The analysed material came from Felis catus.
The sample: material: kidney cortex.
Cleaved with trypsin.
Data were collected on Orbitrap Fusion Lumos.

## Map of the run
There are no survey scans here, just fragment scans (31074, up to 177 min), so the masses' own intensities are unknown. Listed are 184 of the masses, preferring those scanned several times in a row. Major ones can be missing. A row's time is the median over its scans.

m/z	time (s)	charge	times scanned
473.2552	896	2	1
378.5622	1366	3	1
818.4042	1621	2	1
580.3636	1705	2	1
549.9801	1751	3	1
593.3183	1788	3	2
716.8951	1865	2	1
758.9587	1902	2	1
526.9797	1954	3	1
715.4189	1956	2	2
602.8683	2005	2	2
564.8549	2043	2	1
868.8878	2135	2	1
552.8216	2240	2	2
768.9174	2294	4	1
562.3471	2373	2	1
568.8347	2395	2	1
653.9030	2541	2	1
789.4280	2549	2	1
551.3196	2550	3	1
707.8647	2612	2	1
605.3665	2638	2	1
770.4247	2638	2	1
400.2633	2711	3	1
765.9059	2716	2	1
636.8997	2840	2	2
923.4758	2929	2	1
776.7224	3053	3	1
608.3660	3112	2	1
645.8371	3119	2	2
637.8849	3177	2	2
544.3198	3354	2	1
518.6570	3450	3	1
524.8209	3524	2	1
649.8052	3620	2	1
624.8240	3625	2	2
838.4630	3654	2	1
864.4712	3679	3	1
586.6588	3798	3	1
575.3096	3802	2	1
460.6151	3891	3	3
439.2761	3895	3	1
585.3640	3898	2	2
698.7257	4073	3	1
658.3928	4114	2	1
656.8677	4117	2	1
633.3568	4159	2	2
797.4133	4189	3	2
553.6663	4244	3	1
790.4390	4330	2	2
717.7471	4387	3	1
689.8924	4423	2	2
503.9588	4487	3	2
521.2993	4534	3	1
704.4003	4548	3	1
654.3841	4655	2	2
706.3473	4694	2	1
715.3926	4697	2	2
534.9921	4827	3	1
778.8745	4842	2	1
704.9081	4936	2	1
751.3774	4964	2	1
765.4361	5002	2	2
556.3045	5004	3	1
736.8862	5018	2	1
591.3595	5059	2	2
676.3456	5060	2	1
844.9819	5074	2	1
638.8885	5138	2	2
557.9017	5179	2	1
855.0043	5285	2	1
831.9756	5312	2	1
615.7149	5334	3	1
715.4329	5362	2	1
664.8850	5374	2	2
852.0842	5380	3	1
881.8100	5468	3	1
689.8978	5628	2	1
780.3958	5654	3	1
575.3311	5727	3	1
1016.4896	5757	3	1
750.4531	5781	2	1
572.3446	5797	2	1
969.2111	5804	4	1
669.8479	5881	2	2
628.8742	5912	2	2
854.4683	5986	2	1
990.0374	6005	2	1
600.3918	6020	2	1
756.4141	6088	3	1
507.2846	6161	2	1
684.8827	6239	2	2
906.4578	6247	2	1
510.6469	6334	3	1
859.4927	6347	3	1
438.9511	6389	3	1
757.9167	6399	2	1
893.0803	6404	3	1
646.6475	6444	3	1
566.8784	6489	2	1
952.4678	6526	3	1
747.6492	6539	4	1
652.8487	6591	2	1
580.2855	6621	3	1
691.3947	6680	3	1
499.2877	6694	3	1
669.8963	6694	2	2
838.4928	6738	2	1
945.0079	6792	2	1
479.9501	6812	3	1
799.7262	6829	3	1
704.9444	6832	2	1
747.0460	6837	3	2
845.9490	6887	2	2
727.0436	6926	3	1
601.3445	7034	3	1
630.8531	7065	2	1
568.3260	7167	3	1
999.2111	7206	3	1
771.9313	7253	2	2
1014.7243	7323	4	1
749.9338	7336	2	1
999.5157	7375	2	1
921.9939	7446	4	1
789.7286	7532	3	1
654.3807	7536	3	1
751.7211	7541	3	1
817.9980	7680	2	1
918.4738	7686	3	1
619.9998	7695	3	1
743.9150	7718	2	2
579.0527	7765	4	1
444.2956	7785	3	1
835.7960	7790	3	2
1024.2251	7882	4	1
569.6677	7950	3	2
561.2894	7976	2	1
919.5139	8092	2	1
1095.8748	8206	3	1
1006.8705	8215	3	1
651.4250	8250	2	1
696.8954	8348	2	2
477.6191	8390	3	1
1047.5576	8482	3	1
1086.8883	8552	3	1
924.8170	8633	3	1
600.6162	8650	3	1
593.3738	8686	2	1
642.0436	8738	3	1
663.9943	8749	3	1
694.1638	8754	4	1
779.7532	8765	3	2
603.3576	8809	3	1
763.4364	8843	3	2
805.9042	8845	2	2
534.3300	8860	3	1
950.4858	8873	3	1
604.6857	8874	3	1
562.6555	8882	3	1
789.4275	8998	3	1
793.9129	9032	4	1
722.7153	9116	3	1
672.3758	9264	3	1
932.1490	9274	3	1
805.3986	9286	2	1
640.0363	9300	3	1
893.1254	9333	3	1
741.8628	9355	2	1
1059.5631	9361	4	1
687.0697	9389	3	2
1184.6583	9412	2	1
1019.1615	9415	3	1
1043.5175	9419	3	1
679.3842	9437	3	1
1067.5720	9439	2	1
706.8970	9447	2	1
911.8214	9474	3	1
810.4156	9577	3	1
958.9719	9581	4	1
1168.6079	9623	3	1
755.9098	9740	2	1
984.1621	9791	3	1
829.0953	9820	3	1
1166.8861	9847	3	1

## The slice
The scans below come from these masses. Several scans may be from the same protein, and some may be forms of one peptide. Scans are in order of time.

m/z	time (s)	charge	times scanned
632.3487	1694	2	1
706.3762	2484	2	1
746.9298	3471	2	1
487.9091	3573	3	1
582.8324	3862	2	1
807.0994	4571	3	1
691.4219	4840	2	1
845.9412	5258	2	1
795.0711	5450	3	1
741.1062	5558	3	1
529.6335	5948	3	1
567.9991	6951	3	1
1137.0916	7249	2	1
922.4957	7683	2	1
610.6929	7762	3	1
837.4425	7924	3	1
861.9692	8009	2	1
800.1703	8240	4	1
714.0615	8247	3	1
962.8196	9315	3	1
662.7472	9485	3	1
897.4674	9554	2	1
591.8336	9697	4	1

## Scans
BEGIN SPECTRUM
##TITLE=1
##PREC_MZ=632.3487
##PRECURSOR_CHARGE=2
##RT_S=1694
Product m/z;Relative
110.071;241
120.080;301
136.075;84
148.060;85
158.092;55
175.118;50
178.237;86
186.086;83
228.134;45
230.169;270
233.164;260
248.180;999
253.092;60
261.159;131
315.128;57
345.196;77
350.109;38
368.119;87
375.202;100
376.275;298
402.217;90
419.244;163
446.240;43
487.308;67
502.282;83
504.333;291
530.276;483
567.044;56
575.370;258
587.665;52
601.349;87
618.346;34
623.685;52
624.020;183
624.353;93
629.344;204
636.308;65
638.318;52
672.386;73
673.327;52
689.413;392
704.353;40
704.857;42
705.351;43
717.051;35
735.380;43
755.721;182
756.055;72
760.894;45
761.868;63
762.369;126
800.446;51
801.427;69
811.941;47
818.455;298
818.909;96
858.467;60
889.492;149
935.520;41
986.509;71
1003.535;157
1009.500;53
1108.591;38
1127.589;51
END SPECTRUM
Candidate: FLNAENAQK[TMT6plex] (0.99)
From: RanBD1 domain-containing protein (RANBP1, A0ABI7Z8W5)
Identified fragments: 376.275 (y1), 504.333 (y2), 575.370 (y3), 689.413 (y4), 818.455 (y5), 889.492 (y6), 1003.535 (y7), 261.159 (b2), 375.202 (b3), 446.240 (b4), 487.308 (y2-NH3), 672.386 (y4-NH3), 800.446 (y5-H2O), 801.427 (y5-NH3), 986.509 (y7-NH3), 233.164 (a2), 315.128 (NAE internal), 120.080 (immonium F), 230.169 (cleaved tag)

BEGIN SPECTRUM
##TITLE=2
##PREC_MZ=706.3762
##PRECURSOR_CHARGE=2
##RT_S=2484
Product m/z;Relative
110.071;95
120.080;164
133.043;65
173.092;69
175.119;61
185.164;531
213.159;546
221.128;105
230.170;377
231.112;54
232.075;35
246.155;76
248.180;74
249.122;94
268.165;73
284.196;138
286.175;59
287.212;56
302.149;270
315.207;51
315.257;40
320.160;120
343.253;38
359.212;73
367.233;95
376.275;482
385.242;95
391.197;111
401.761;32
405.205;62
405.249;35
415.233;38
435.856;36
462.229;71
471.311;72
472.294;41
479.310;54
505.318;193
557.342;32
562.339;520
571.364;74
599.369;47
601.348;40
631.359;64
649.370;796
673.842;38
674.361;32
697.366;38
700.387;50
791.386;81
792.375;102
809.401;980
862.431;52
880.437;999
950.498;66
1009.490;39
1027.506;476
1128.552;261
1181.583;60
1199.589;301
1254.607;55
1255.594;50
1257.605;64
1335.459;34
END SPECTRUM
Candidate: VIATFAC[Carbamidomethyl]SGEK[TMT6plex] (0.99)
From: Aldehyde dehydrogenase domain-containing protein (ALDH9A1, A0ABI7W1M2)
Identified fragments: 376.275 (y1), 505.318 (y2), 562.339 (y3), 649.370 (y4), 809.401 (y5), 405.205 (y5²⁺), 880.437 (y6), 1027.506 (y7), 1128.552 (y8), 1199.589 (y9), 213.159 (b2), 284.196 (b3), 385.242 (b4), 631.359 (y4-H2O), 791.386 (y5-H2O), 792.375 (y5-NH3), 862.431 (y6-H2O), 1009.490 (y7-H2O), 1181.583 (y9-H2O), 367.233 (b4-H2O), 185.164 (a2), 697.366 (precursor-H2O²⁺), 173.092 (AT internal), 221.128 (TF-CO internal), 231.112 (TF-H2O internal), 232.075 (AC[Carbamidomethyl] internal), 249.122 (TF internal), 268.165 (IAT-H2O internal), 286.175 (IAT internal), 302.149 (ATF-H2O internal), 320.160 (ATF internal), 391.197 (ATFA internal), 120.080 (immonium F), 133.043 (immonium C(cam)), 230.170 (cleaved tag)

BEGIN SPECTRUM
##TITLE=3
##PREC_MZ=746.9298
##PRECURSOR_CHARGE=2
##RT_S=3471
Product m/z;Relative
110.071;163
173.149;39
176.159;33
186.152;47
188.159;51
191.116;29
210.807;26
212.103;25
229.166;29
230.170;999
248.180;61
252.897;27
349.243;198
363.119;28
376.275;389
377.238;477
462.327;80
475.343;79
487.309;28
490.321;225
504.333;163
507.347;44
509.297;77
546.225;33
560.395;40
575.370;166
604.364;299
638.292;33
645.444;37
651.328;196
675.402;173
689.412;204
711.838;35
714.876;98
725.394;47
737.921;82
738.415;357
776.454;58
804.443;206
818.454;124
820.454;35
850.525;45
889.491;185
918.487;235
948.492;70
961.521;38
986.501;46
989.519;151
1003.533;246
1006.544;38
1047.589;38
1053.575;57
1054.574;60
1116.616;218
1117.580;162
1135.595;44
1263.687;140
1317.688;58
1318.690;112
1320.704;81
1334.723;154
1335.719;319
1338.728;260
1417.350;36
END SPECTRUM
Against scan 1, the neutral mass is about 229.16 Da heavier. The peaks in common include scan 1's y1, y2, y3, y4, y5, y6 and y7. Moved by the same mass: scan 1's b2 to 490.321, b3 to 604.364, b4 to 675.402.
Candidate: [TMT6plex]-FLNAENAQK[TMT6plex] (0.99)
From: RanBD1 domain-containing protein (RANBP1, A0ABI7Z8W5)
Identified fragments: 376.275 (y1), 504.333 (y2), 575.370 (y3), 689.412 (y4), 818.454 (y5), 889.491 (y6), 1003.533 (y7), 1116.616 (y8), 377.238 (b1), 490.321 (b2), 604.364 (b3), 675.402 (b4), 804.443 (b5), 918.487 (b6), 989.519 (b7), 1117.580 (b8), 487.309 (y2-NH3), 986.501 (y7-NH3), 349.243 (a1), 462.327 (a2), 961.521 (a7), 737.921 (precursor-H2O²⁺), 738.415 (precursor-NH3²⁺), 230.170 (cleaved tag)

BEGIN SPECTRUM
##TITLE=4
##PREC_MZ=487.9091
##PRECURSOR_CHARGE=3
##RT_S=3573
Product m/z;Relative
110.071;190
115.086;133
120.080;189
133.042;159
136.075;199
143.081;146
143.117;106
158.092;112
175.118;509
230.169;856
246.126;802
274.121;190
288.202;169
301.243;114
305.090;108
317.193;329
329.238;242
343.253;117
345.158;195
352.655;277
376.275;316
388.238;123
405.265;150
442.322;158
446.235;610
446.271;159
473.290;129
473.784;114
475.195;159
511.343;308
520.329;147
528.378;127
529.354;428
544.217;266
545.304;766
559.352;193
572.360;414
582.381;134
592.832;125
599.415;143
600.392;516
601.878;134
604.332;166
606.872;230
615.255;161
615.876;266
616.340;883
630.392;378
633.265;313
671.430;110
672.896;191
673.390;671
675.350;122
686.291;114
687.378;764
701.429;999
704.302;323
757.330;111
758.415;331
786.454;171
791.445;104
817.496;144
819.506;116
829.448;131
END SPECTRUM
Candidate: C[Carbamidomethyl]SGVASAAAAAVEAAR (0.99)
From: Nicotinate-nucleotide pyrophosphorylase [carboxylating] (QPRT, A0ABI8AAB2)
Identified fragments: 175.118 (y1), 317.193 (y3), 446.235 (y4), 545.304 (y5), 616.340 (y6), 687.378 (y7), 758.415 (y8), 829.448 (y9), 305.090 (b3), 475.195 (b5), 633.265 (b7), 704.302 (b8), 158.092 (y1-NH3), 544.217 (b6-H2O), 615.255 (b7-H2O), 686.291 (b8-H2O), 757.330 (b9-H2O), 133.042 (a1)

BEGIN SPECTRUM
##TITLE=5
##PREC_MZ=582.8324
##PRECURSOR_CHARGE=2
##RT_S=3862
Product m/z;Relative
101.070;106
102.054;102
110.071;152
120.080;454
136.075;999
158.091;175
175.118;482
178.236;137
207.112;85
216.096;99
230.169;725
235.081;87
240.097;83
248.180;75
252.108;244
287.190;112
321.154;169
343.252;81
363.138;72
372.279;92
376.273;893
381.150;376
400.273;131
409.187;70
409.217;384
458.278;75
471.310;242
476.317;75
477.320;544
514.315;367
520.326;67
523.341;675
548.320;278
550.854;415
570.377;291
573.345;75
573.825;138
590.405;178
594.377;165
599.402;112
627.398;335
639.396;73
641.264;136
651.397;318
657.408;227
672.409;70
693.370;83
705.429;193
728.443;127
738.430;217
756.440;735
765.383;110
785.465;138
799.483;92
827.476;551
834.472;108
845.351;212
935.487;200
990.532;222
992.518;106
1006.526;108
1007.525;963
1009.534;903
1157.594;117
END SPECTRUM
Candidate: [TMT6plex]-GINLEAYR (0.99)
From: NAD(P)(+)--arginine ADP-ribosyltransferase (ART4, A0ABI7ZUT4)
Identified fragments: 175.118 (y1), 409.217 (y3), 765.383 (y6), 287.190 (b1), 400.273 (b2), 514.315 (b3), 627.398 (b4), 756.440 (b5), 827.476 (b6), 990.532 (b7), 158.091 (y1-NH3), 321.154 (y2-NH3), 738.430 (b5-H2O), 372.279 (a2), 599.402 (a4), 728.443 (a5), 799.483 (a6), 573.825 (precursor-H2O²⁺), 102.054 (immonium E), 136.075 (immonium Y), 230.169 (cleaved tag)

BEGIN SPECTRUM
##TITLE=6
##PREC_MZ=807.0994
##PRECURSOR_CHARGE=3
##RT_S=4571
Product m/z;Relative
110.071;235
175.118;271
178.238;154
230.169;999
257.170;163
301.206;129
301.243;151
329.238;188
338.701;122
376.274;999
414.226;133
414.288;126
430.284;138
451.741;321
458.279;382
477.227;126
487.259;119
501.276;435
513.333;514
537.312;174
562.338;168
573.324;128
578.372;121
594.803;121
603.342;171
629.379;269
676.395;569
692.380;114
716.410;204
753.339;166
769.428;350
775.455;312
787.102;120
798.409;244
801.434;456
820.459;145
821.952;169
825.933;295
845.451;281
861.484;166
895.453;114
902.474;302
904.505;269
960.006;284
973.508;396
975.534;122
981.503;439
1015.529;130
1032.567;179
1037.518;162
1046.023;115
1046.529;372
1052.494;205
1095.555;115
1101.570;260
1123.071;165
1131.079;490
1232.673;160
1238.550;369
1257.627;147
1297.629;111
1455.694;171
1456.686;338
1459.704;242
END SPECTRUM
Candidate: [TMT6plex]-VEPVDASGTEK[TMT6plex]AFEPATGR (0.90)
From: Aldehyde dehydrogenase domain-containing protein (ALDH9A1, A0ABI7W1M2)
Identified fragments: 175.118 (y1), 501.276 (y5), 603.342 (y9²⁺), 825.933 (y14²⁺), 981.503 (y17²⁺), 1046.023 (y18²⁺), 329.238 (b1), 458.279 (b2), 769.428 (b5), 821.952 (b12²⁺), 960.006 (b14²⁺), 1037.518 (y18-NH3²⁺), 301.243 (a1), 430.284 (a2), 230.169 (cleaved tag)
Likely interfering peptide: [TMT6plex]-AIGSASEGAQSSLQEVYHK[TMT6plex] (3+, m/z 807.43): 376.274 (y1), 414.288 (b2), 513.333 (y2), 629.379 (b5), 676.395 (y3), 716.410 (b6), 845.451 (b7), 902.474 (b8), 904.505 (y5), 973.508 (b9), 1032.567 (y6), 1101.570 (b10), 1232.673 (y8)

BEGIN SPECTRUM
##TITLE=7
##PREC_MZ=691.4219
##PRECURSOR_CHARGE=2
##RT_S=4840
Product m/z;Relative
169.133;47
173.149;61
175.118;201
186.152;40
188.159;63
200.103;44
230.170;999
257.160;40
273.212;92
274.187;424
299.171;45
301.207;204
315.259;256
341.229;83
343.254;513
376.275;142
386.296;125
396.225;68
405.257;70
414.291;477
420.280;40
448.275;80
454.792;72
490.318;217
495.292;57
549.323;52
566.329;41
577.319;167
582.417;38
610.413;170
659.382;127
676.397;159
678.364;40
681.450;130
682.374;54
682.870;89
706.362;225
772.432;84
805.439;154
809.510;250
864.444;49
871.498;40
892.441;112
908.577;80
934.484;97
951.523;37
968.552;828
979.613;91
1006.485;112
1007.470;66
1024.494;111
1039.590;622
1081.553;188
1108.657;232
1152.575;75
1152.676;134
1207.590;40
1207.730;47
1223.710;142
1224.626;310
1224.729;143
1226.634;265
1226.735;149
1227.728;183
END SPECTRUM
Candidate: [TMT6plex]-LAPVAQVAEVR (0.99)
From: Nicotinate-nucleotide pyrophosphorylase [carboxylating] (QPRT, A0ABI8AAB2)
Identified fragments: 175.118 (y1), 274.187 (y2), 772.432 (y7), 871.498 (y8), 968.552 (y9), 1039.590 (y10), 343.254 (b1), 414.291 (b2), 610.413 (b4), 681.450 (b5), 809.510 (b6), 908.577 (b7), 979.613 (b8), 1108.657 (b9), 1207.730 (b10), 257.160 (y2-NH3), 951.523 (y9-NH3), 315.259 (a1), 386.296 (a2), 582.417 (a4), 200.103 (AQ internal), 299.171 (VAQ internal), 396.225 (PVAQ internal), 495.292 (PVAQV internal), 566.329 (PVAQVA internal), 230.170 (cleaved tag)
Likely interfering peptide: [TMT6plex]-AFEEWNK[TMT6plex] (2+, m/z 691.38): 376.275 (y1), 448.275 (b2), 490.318 (y2), 577.319 (b3), 676.397 (y3), 706.362 (b4), 805.439 (y4), 892.441 (b5), 934.484 (y5), 1006.485 (b6), 1081.553 (y6)

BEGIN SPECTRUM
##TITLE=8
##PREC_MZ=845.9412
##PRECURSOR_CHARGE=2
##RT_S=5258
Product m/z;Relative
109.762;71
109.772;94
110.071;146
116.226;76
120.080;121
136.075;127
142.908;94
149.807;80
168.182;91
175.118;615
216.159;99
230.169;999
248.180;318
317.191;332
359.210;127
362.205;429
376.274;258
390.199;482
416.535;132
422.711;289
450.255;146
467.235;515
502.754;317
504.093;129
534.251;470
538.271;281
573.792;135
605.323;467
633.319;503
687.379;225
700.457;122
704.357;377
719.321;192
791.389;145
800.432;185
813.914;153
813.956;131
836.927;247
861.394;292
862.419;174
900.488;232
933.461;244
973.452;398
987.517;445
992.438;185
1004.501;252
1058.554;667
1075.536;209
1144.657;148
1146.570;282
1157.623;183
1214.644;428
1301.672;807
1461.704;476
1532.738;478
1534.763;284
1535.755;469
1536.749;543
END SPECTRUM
Relative to scan 4, the neutral mass is about 229.16 Da heavier. The peaks in common include that scan's y1, y3 and y7. Moved by the same mass: that scan's b3 to 534.251, b5 to 704.357, b7 to 862.419, b8 to 933.461.
Candidate: [TMT6plex]-C[Carbamidomethyl]SGVASAAAAAVEAAR (0.99)
From: Nicotinate-nucleotide pyrophosphorylase [carboxylating] (QPRT, A0ABI8AAB2)
Identified fragments: 175.118 (y1), 317.191 (y3), 687.379 (y7), 900.488 (y10), 987.517 (y11), 1058.554 (y12), 1157.623 (y13), 1214.644 (y14), 1301.672 (y15), 390.199 (b1), 534.251 (b3), 633.319 (b4), 704.357 (b5), 791.389 (b6), 862.419 (b7), 933.461 (b8), 1004.501 (b9), 1075.536 (b10), 1146.570 (b11), 362.205 (a1), 605.323 (a4), 836.927 (precursor-H2O²⁺), 230.169 (cleaved tag)

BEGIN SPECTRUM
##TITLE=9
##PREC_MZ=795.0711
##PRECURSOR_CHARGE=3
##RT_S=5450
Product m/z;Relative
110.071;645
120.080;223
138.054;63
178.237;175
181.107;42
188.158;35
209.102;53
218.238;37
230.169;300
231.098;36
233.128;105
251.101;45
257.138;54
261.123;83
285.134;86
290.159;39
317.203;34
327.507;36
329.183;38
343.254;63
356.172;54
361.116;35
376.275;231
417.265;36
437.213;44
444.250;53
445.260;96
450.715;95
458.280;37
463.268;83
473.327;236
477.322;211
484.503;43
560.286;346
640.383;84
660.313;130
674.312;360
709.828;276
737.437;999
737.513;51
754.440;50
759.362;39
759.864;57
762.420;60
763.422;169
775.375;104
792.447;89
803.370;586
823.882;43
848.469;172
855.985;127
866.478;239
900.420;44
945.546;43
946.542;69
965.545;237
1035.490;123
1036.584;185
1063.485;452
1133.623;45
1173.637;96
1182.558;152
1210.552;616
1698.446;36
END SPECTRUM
Candidate: [TMT6plex]-SQN[Deamidated]GGEPYFHAVEPYTK[TMT6plex] (0.99)
From: Signal transducer and activator of transcription (STAT1, A0ABI7ZKF4)
Identified fragments: 376.275 (y1), 477.322 (y2), 640.383 (y3), 737.437 (y4), 866.478 (y5), 965.545 (y6), 1036.584 (y7), 1173.637 (y8), 317.203 (b1), 445.260 (b2), 560.286 (b3), 803.370 (b6), 900.420 (b7), 1063.485 (b8), 1210.552 (b9), 674.312 (b10²⁺), 709.828 (b11²⁺), 759.362 (b12²⁺), 823.882 (b13²⁺), 848.469 (y5-H2O), 417.265 (a2), 775.375 (a6), 1035.490 (a8), 1182.558 (a9), 181.107 (HA-CO internal), 209.102 (HA internal), 233.128 (PY-CO internal), 257.138 (FH-CO internal), 261.123 (PY internal), 285.134 (FH internal), 356.172 (FHA internal), 437.213 (HAVE internal), 110.071 (immonium H), 120.080 (immonium F), 230.169 (cleaved tag), 759.864 (b12²⁺ isotope)

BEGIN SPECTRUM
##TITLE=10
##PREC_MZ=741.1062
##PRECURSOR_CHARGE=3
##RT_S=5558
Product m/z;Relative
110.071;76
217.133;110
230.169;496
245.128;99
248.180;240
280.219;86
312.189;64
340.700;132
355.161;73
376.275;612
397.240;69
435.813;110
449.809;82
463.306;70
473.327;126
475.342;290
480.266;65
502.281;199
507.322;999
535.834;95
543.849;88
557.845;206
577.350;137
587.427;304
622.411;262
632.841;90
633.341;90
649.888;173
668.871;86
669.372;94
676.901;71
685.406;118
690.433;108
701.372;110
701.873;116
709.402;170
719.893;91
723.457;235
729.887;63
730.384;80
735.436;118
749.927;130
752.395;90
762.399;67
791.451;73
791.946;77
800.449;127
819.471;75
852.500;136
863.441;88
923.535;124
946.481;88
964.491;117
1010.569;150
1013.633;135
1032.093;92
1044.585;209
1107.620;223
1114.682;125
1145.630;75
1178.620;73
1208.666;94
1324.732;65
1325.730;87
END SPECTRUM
Candidate: no reliable match

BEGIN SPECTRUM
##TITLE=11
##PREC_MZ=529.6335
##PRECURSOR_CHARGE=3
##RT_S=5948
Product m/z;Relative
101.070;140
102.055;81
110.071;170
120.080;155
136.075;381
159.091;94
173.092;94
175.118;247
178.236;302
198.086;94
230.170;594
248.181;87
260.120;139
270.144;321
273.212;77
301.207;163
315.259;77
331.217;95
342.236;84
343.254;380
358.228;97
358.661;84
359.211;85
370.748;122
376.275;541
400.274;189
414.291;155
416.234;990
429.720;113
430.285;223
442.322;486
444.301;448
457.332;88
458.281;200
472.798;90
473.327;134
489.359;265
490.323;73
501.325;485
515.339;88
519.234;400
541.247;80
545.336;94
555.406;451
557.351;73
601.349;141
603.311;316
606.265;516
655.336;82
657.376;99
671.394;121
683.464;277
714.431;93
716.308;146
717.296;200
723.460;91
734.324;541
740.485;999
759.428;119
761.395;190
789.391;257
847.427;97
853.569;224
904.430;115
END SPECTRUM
Candidate: [TMT6plex]-LVLQGLQSPSC[Carbamidomethyl]R (0.99)
From: Ribonuclease inhibitor (RNH1, A0ABI7W5Q9)
Identified fragments: 175.118 (y1), 519.234 (y4), 260.120 (y4²⁺), 606.265 (y5), 734.324 (y6), 904.430 (y8), 343.254 (b1), 442.322 (b2), 555.406 (b3), 683.464 (b4), 740.485 (b5), 853.569 (b6), 716.308 (y6-H2O), 717.296 (y6-NH3), 358.661 (y6-H2O²⁺), 723.460 (b5-NH3), 315.259 (a1), 101.070 (immonium Q), 230.170 (cleaved tag)

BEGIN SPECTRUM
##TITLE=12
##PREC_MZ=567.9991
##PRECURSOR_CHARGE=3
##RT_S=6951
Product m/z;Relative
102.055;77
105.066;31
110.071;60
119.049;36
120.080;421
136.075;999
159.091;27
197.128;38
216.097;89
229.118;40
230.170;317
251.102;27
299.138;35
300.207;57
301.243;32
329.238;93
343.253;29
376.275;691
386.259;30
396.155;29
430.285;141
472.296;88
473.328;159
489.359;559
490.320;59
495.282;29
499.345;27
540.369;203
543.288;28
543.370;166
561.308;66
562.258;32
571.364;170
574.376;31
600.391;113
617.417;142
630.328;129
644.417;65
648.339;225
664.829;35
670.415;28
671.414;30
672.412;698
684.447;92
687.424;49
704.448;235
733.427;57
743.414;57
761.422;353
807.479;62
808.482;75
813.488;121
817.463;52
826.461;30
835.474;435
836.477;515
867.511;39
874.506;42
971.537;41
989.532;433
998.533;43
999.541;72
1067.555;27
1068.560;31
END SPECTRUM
Candidate: [TMT6plex]-VTIEYYSQLK[TMT6plex] (0.99)
From: Aldehyde dehydrogenase domain-containing protein (ALDH9A1, A0ABI7W1M2)
Identified fragments: 376.275 (y1), 489.359 (y2), 617.417 (y3), 704.448 (y4), 867.511 (y5), 329.238 (b1), 430.285 (b2), 543.370 (b3), 672.412 (b4), 835.474 (b5), 998.533 (b6), 600.391 (y3-NH3), 687.424 (y4-NH3), 817.463 (b5-H2O), 1067.555 (b7-H2O), 301.243 (a1), 644.417 (a4), 807.479 (a5), 216.097 (SQ internal), 251.102 (YS internal), 102.055 (immonium E), 136.075 (immonium Y), 230.170 (cleaved tag), 1068.560 (b7-H2O isotope)

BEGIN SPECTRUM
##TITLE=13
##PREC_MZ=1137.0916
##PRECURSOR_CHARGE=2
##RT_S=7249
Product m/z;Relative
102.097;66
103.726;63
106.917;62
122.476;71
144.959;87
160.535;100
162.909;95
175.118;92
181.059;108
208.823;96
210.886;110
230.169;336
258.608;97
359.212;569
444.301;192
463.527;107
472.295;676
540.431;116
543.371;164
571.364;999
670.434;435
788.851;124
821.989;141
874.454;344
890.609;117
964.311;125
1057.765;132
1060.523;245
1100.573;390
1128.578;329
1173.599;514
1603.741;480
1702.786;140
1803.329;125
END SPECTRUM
Candidate: [TMT6plex]-ELVVSNNDIGEAGVQALC[Carbamidomethyl]R (0.90)
From: Ribonuclease inhibitor (RNH1, A0ABI7W5Q9)
Identified fragments: 175.118 (y1), 874.454 (y8), 1060.523 (y10), 1173.599 (y11), 1603.741 (y15), 359.212 (b1), 472.295 (b2), 571.364 (b3), 670.434 (b4), 1100.573 (b8), 444.301 (a2), 543.371 (a3), 1128.578 (precursor-NH3²⁺), 230.169 (cleaved tag)

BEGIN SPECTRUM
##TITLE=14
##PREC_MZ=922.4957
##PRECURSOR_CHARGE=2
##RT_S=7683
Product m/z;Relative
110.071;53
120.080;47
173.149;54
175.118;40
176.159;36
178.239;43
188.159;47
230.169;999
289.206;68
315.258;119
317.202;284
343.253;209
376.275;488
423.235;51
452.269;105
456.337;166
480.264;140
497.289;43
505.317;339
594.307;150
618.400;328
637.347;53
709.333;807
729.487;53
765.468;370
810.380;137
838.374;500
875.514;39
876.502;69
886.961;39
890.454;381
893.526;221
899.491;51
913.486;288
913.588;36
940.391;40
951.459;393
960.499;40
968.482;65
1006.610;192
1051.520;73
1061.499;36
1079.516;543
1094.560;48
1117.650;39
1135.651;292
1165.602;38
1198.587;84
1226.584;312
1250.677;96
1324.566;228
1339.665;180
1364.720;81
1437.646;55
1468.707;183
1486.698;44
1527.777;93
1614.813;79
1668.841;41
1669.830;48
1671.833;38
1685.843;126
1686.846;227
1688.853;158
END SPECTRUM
Candidate: [TMT6plex]-SYNDELQFLEK[TMT6plex] (0.99)
From: RNA-splicing ligase RtcB homolog (RTCB, A0ABI7ZBM5)
Identified fragments: 376.275 (y1), 505.317 (y2), 618.400 (y3), 765.468 (y4), 893.526 (y5), 1006.610 (y6), 1135.651 (y7), 1250.677 (y8), 1364.720 (y9), 1527.777 (y10), 317.202 (b1), 480.264 (b2), 594.307 (b3), 709.333 (b4), 838.374 (b5), 951.459 (b6), 1079.516 (b7), 1226.584 (b8), 1339.665 (b9), 1468.707 (b10), 875.514 (y5-H2O), 876.502 (y5-NH3), 1117.650 (y7-H2O), 1061.499 (b7-H2O), 289.206 (a1), 452.269 (a2), 810.380 (a5), 1051.520 (a7), 1198.587 (a8), 913.486 (precursor-H2O²⁺), 120.080 (immonium F), 230.169 (cleaved tag)

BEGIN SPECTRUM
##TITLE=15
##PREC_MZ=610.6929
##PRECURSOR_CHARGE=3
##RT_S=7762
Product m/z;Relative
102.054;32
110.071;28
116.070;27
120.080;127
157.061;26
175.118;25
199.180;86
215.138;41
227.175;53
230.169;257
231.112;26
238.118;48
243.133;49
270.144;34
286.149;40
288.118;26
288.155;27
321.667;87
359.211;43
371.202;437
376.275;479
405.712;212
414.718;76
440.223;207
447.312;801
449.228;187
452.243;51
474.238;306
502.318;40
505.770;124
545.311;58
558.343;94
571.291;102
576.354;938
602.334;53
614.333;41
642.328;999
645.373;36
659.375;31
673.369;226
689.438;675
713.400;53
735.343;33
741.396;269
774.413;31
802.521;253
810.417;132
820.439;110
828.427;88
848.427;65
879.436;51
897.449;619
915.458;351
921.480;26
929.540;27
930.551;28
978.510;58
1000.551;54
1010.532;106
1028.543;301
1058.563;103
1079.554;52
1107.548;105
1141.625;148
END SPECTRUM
Candidate: [TMT6plex]-EDPAVSSLLIEAK[TMT6plex] (0.99)
From: Glutathione-dependent dehydroascorbate reductase (GSTO1, A0ABI7VZB1)
Identified fragments: 376.275 (y1), 447.312 (y2), 576.354 (y3), 689.438 (y4), 802.521 (y5), 359.211 (b1), 474.238 (b2), 571.291 (b3), 642.328 (b4), 741.396 (b5), 828.427 (b6), 915.458 (b7), 1028.543 (b8), 1141.625 (b9), 558.343 (y3-H2O), 810.417 (b6-H2O), 897.449 (b7-H2O), 1010.532 (b8-H2O), 614.333 (a4), 713.400 (a5), 1000.551 (a8), 199.180 (LL-CO internal), 215.138 (IE-CO internal), 227.175 (LL internal), 243.133 (IE internal), 270.144 (SSL-H2O internal), 288.155 (SSL internal), 102.054 (immonium E), 230.169 (cleaved tag)

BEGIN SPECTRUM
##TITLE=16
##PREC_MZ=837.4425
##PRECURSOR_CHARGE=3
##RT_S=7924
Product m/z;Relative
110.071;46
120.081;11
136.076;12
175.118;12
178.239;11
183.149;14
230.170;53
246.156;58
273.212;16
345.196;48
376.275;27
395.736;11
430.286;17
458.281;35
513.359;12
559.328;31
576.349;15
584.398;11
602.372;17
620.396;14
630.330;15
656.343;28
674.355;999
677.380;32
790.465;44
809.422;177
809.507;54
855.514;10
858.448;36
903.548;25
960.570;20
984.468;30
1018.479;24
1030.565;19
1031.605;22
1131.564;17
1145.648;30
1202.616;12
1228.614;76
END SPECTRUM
Candidate: [TMT6plex]-AAGFTILGANHPIC[Carbamidomethyl]PVMLGDAR (0.99)
From: Aminotransferase class I/classII large domain-containing protein (GCAT, A0ABI8A3Y7)
Identified fragments: 175.118 (y1), 246.156 (y2), 858.448 (y8), 1018.479 (y9), 1131.564 (y10), 1228.614 (y11), 677.380 (b5), 790.465 (b6), 903.548 (b7), 960.570 (b8), 1031.605 (b9), 1145.648 (b10), 273.212 (a1), 110.071 (immonium H), 120.081 (immonium F), 230.170 (cleaved tag)

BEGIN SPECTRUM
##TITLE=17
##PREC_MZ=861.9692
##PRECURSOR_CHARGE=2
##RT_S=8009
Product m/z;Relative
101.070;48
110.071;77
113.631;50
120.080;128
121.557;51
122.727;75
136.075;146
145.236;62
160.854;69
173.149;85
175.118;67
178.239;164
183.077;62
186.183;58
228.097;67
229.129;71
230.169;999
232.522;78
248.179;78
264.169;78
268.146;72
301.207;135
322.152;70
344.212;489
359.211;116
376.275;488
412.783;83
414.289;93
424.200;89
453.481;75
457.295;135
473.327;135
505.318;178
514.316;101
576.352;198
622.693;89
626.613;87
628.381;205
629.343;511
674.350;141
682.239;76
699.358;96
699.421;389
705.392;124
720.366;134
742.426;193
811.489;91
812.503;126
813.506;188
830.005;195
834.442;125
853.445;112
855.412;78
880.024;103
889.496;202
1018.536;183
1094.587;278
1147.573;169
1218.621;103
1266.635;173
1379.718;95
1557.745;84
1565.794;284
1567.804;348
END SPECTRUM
Candidate: [TMT6plex]-NIGDLFEEAEK[TMT6plex] (0.99)
From: Laminin subunit beta 1 (LAMB1, A0ABI7X5Y1)
Identified fragments: 376.275 (y1), 505.318 (y2), 576.352 (y3), 705.392 (y4), 834.442 (y5), 1094.587 (y7), 1266.635 (y9), 1379.718 (y10), 344.212 (b1), 457.295 (b2), 514.316 (b3), 629.343 (b4), 742.426 (b5), 889.496 (b6), 1018.536 (b7), 1147.573 (b8), 1218.621 (b9), 853.445 (precursor-NH3²⁺), 120.080 (immonium F), 230.169 (cleaved tag)

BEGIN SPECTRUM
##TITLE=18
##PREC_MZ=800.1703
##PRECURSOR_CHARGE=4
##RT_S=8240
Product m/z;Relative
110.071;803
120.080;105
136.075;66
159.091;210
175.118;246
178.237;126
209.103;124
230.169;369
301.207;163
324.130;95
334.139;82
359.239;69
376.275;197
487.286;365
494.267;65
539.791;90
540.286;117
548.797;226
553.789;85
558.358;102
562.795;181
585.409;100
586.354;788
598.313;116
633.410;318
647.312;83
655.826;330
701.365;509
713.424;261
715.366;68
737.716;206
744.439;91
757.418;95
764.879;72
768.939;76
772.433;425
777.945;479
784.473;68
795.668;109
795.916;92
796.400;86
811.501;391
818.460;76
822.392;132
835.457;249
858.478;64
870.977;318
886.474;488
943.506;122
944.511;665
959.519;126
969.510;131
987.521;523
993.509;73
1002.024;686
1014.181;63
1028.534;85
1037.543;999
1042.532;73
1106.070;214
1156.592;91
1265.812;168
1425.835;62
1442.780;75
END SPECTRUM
Candidate: [TMT6plex]-AWVWNTHADFADEC[Carbamidomethyl]PK[TMT6plex]PELLAIR (0.99)
From: RanBD1 domain-containing protein (RANBP1, A0ABI7Z8W5)
Identified fragments: 175.118 (y1), 359.239 (y3), 585.409 (y5), 811.501 (y7), 1265.812 (y9), 633.410 (y9²⁺), 1425.835 (y10), 713.424 (y10²⁺), 777.945 (y11²⁺), 835.457 (y12²⁺), 870.977 (y13²⁺), 944.511 (y14²⁺), 1002.024 (y15²⁺), 1037.543 (y16²⁺), 1106.070 (y17²⁺), 737.716 (y17³⁺), 1156.592 (y18²⁺), 301.207 (b1), 487.286 (b2), 586.354 (b3), 772.433 (b4), 886.474 (b5), 987.521 (b6), 562.795 (b7²⁺), 598.313 (b8²⁺), 655.826 (b9²⁺), 764.879 (b11²⁺), 822.392 (b12²⁺), 768.939 (y11-H2O²⁺), 993.509 (y15-NH3²⁺), 1028.534 (y16-H2O²⁺), 969.510 (b6-H2O), 553.789 (b7-H2O²⁺), 647.312 (b9-NH3²⁺), 558.358 (a3), 744.439 (a4), 858.478 (a5), 795.668 (precursor-H2O⁴⁺), 795.916 (precursor-NH3⁴⁺), 209.103 (HA internal), 324.130 (HAD internal), 334.139 (ADF internal), 110.071 (immonium H), 120.080 (immonium F), 159.091 (immonium W), 230.169 (cleaved tag)

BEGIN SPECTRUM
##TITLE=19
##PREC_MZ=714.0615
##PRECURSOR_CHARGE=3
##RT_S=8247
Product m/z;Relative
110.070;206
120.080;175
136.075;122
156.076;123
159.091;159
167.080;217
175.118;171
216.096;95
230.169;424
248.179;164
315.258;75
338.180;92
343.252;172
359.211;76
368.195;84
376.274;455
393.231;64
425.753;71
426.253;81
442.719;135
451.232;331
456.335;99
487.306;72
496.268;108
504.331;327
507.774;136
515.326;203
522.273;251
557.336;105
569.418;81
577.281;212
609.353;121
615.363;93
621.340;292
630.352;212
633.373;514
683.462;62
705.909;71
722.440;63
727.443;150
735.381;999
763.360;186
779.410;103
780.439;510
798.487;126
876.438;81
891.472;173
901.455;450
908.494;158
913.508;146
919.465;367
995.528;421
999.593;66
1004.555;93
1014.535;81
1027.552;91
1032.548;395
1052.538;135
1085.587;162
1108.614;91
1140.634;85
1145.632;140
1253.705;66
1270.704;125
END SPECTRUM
Candidate: [TMT6plex]-YEVNPSLISQFEQK[TMT6plex] (0.99)
From: CTP synthase (CTPS2, A0ABI7W2S4)
Identified fragments: 376.274 (y1), 504.331 (y2), 633.373 (y3), 780.439 (y4), 908.494 (y5), 995.528 (y6), 1108.614 (y7), 393.231 (b1), 522.273 (b2), 621.340 (b3), 735.381 (b4), 919.465 (b6), 1032.548 (b7), 1145.632 (b8), 487.306 (y2-NH3), 615.363 (y3-H2O), 891.472 (y5-NH3), 901.455 (b6-H2O), 1014.535 (b7-H2O), 1004.555 (a7), 216.096 (SQ internal), 120.080 (immonium F), 136.075 (immonium Y), 230.169 (cleaved tag)

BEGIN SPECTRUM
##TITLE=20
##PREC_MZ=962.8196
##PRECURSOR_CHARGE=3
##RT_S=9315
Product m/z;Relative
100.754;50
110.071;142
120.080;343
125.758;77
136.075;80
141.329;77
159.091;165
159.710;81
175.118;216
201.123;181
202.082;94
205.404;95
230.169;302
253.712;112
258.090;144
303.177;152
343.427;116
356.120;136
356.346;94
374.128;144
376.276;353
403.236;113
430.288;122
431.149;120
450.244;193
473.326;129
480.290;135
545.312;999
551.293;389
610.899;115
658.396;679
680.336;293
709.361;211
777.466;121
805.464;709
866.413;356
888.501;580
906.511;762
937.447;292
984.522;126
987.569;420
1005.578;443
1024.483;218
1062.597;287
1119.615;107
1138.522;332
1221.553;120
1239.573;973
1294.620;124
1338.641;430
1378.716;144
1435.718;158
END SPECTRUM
Candidate: [TMT6plex]-SLDIFTVGGSGDGLVTNSAWETFQR (0.99)
From: Laminin subunit beta 1 (LAMB1, A0ABI7X5Y1)
Identified fragments: 175.118 (y1), 303.177 (y2), 450.244 (y3), 551.293 (y4), 680.336 (y5), 866.413 (y6), 937.447 (y7), 1024.483 (y8), 1138.522 (y9), 1239.573 (y10), 1338.641 (y11), 430.288 (b2), 545.312 (b3), 658.396 (b4), 805.464 (b5), 906.511 (b6), 1005.578 (b7), 1062.597 (b8), 1119.615 (b9), 1435.718 (b13), 1221.553 (y10-H2O), 888.501 (b6-H2O), 987.569 (b7-H2O), 777.466 (a5), 201.123 (TV internal), 202.082 (NS internal), 120.080 (immonium F), 159.091 (immonium W), 230.169 (cleaved tag)

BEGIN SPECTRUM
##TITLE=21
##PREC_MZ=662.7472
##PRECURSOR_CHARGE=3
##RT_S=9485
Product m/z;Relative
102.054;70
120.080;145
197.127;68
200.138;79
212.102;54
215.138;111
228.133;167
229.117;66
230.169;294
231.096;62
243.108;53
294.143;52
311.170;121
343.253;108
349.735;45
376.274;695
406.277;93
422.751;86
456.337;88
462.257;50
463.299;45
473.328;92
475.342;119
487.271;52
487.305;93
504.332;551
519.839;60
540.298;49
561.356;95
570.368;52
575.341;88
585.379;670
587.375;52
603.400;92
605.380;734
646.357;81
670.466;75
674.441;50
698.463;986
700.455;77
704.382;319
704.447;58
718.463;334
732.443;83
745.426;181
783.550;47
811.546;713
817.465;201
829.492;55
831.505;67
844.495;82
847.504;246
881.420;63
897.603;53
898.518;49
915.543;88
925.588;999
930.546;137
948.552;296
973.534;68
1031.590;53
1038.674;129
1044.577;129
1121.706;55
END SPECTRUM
Candidate: [TMT6plex]-IIELLNITELTQK[TMT6plex] (0.99)
From: Signal transducer and activator of transcription (STAT1, A0ABI7ZKF4)
Identified fragments: 376.274 (y1), 504.332 (y2), 605.380 (y3), 718.463 (y4), 847.504 (y5), 948.552 (y6), 343.253 (b1), 456.337 (b2), 585.379 (b3), 698.463 (b4), 811.546 (b5), 925.588 (b6), 1038.674 (b7), 487.305 (y2-NH3), 587.375 (y3-H2O), 700.455 (y4-H2O), 829.492 (y5-H2O), 930.546 (y6-H2O), 1121.706 (b8-H2O), 670.466 (a4), 783.550 (a5), 197.127 (IT-H2O internal), 200.138 (LN-CO internal), 215.138 (IT internal), 228.133 (LN internal), 231.096 (TE internal), 102.054 (immonium E), 230.169 (cleaved tag)

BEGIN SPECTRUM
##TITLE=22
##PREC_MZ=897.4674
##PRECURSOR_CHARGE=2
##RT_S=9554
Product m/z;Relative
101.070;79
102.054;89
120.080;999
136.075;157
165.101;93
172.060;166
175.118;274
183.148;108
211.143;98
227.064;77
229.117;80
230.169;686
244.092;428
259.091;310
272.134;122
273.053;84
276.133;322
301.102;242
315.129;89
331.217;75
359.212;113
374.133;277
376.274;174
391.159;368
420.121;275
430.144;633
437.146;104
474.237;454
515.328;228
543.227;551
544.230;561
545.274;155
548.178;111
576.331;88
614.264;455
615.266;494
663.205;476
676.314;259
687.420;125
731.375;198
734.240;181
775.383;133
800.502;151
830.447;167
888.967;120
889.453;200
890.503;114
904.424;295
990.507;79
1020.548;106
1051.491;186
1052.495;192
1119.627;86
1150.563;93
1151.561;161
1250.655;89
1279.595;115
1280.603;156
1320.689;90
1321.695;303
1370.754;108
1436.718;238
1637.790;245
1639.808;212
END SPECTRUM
Candidate: [TMT6plex]-EDAMVEFVELLNR (0.99)
From: Acyl-CoA binding domain containing 3 (ACBD3, A0ABI7WT68)
Identified fragments: 175.118 (y1), 515.328 (y4), 890.503 (y7), 1320.689 (y11), 359.212 (b1), 474.237 (b2), 545.274 (b3), 676.314 (b4), 775.383 (b5), 904.424 (b6), 1051.491 (b7), 1150.563 (b8), 1279.595 (b9), 272.134 (y2-NH3), 331.217 (a1), 102.054 (immonium E), 120.080 (immonium F), 230.169 (cleaved tag), 1052.495 (b7 isotope), 1280.603 (b9 isotope)

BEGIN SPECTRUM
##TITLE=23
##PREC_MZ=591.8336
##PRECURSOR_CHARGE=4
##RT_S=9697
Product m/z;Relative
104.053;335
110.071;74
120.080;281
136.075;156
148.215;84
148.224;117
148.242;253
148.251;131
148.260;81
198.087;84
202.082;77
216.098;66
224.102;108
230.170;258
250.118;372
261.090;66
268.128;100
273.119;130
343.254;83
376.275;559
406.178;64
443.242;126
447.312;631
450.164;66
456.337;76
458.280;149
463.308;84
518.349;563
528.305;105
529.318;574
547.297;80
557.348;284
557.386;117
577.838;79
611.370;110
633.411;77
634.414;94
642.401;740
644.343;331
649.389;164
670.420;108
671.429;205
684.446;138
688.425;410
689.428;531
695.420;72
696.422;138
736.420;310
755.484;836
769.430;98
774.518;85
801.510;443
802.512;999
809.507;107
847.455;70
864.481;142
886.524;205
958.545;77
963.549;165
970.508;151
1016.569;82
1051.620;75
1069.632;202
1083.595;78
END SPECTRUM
Candidate: [TMT6plex]-ALDLLMESNAIVQSMAAK[TMT6plex] selected as M+1 (0.99)
From: Aminotransferase class I/classII large domain-containing protein (GCAT, A0ABI8A3Y7)
Identified fragments: 376.275 (y1), 447.312 (y2), 518.349 (y3), 649.389 (y4), 736.420 (y5), 864.481 (y6), 963.549 (y7), 529.318 (b3), 642.401 (b4), 755.484 (b5), 886.524 (b6), 847.455 (y6-NH3), 273.119 (SNA internal), 104.053 (immonium M), 230.170 (cleaved tag)

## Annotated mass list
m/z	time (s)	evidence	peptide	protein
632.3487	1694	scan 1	FLNAENAQK[TMT6plex]	RANBP1
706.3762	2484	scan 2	VIATFAC[Carbamidomethyl]SGEK[TMT6plex]	ALDH9A1
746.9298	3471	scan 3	[TMT6plex]-FLNAENAQK[TMT6plex]	RANBP1
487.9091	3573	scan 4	C[Carbamidomethyl]SGVASAAAAAVEAAR	QPRT
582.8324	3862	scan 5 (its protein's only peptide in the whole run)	[TMT6plex]-GINLEAYR	ART4 (rests on one peptide)
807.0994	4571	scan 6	[TMT6plex]-VEPVDASGTEK[TMT6plex]AFEPATGR	ALDH9A1
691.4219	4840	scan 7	[TMT6plex]-LAPVAQVAEVR	QPRT
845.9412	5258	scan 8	[TMT6plex]-C[Carbamidomethyl]SGVASAAAAAVEAAR	QPRT
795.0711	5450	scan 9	[TMT6plex]-SQN[Deamidated]GGEPYFHAVEPYTK[TMT6plex]	STAT1
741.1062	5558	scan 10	unknown	-
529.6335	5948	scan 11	[TMT6plex]-LVLQGLQSPSC[Carbamidomethyl]R	RNH1
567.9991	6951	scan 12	[TMT6plex]-VTIEYYSQLK[TMT6plex]	ALDH9A1
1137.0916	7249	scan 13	[TMT6plex]-ELVVSNNDIGEAGVQALC[Carbamidomethyl]R	RNH1
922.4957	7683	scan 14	[TMT6plex]-SYNDELQFLEK[TMT6plex]	RTCB
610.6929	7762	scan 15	[TMT6plex]-EDPAVSSLLIEAK[TMT6plex]	GSTO1
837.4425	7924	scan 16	[TMT6plex]-AAGFTILGANHPIC[Carbamidomethyl]PVMLGDAR	GCAT
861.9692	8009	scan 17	[TMT6plex]-NIGDLFEEAEK[TMT6plex]	LAMB1
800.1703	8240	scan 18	[TMT6plex]-AWVWNTHADFADEC[Carbamidomethyl]PK[TMT6plex]PELLAIR	RANBP1
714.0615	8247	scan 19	[TMT6plex]-YEVNPSLISQFEQK[TMT6plex]	CTPS2
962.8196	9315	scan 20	[TMT6plex]-SLDIFTVGGSGDGLVTNSAWETFQR	LAMB1
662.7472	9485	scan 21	[TMT6plex]-IIELLNITELTQK[TMT6plex]	STAT1
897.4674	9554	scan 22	[TMT6plex]-EDAMVEFVELLNR	ACBD3
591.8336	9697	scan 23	[TMT6plex]-ALDLLMESNAIVQSMAAK[TMT6plex] selected as M+1	GCAT

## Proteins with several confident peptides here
- Scans 1, 3 and 18: 2 peptides of RanBD1 domain-containing protein (RANBP1, A0ABI7Z8W5). These scans cover residues 119-150 of its 202 residues.
- Scans 2, 6 and 12: 3 peptides of Aldehyde dehydrogenase domain-containing protein (ALDH9A1, A0ABI7W1M2). These scans cover residues 44-73 and 496-505 of its 518 residues.
- Scans 4, 7 and 8: 2 peptides of Nicotinate-nucleotide pyrophosphorylase [carboxylating] (QPRT, A0ABI8AAB2). These scans cover residues 86-96 and 116-131 of its 304 residues.
- Scans 9 and 21: 2 peptides of Signal transducer and activator of transcription (STAT1, A0ABI7ZKF4). These scans cover residues 352-364 and 755-771 of its 885 residues.
- Scans 11 and 13: 2 peptides of Ribonuclease inhibitor (RNH1, A0ABI7W5Q9). These scans cover residues 113-124 and 212-230 of its 499 residues.
- Scans 16 and 23: 2 peptides of Aminotransferase class I/classII large domain-containing protein (GCAT, A0ABI8A3Y7). These scans cover residues 309-326 and 336-357 of its 419 residues.
- Scans 17 and 20: 2 peptides of Laminin subunit beta 1 (LAMB1, A0ABI7X5Y1). These scans cover residues 712-736 and 1245-1255 of its 1786 residues.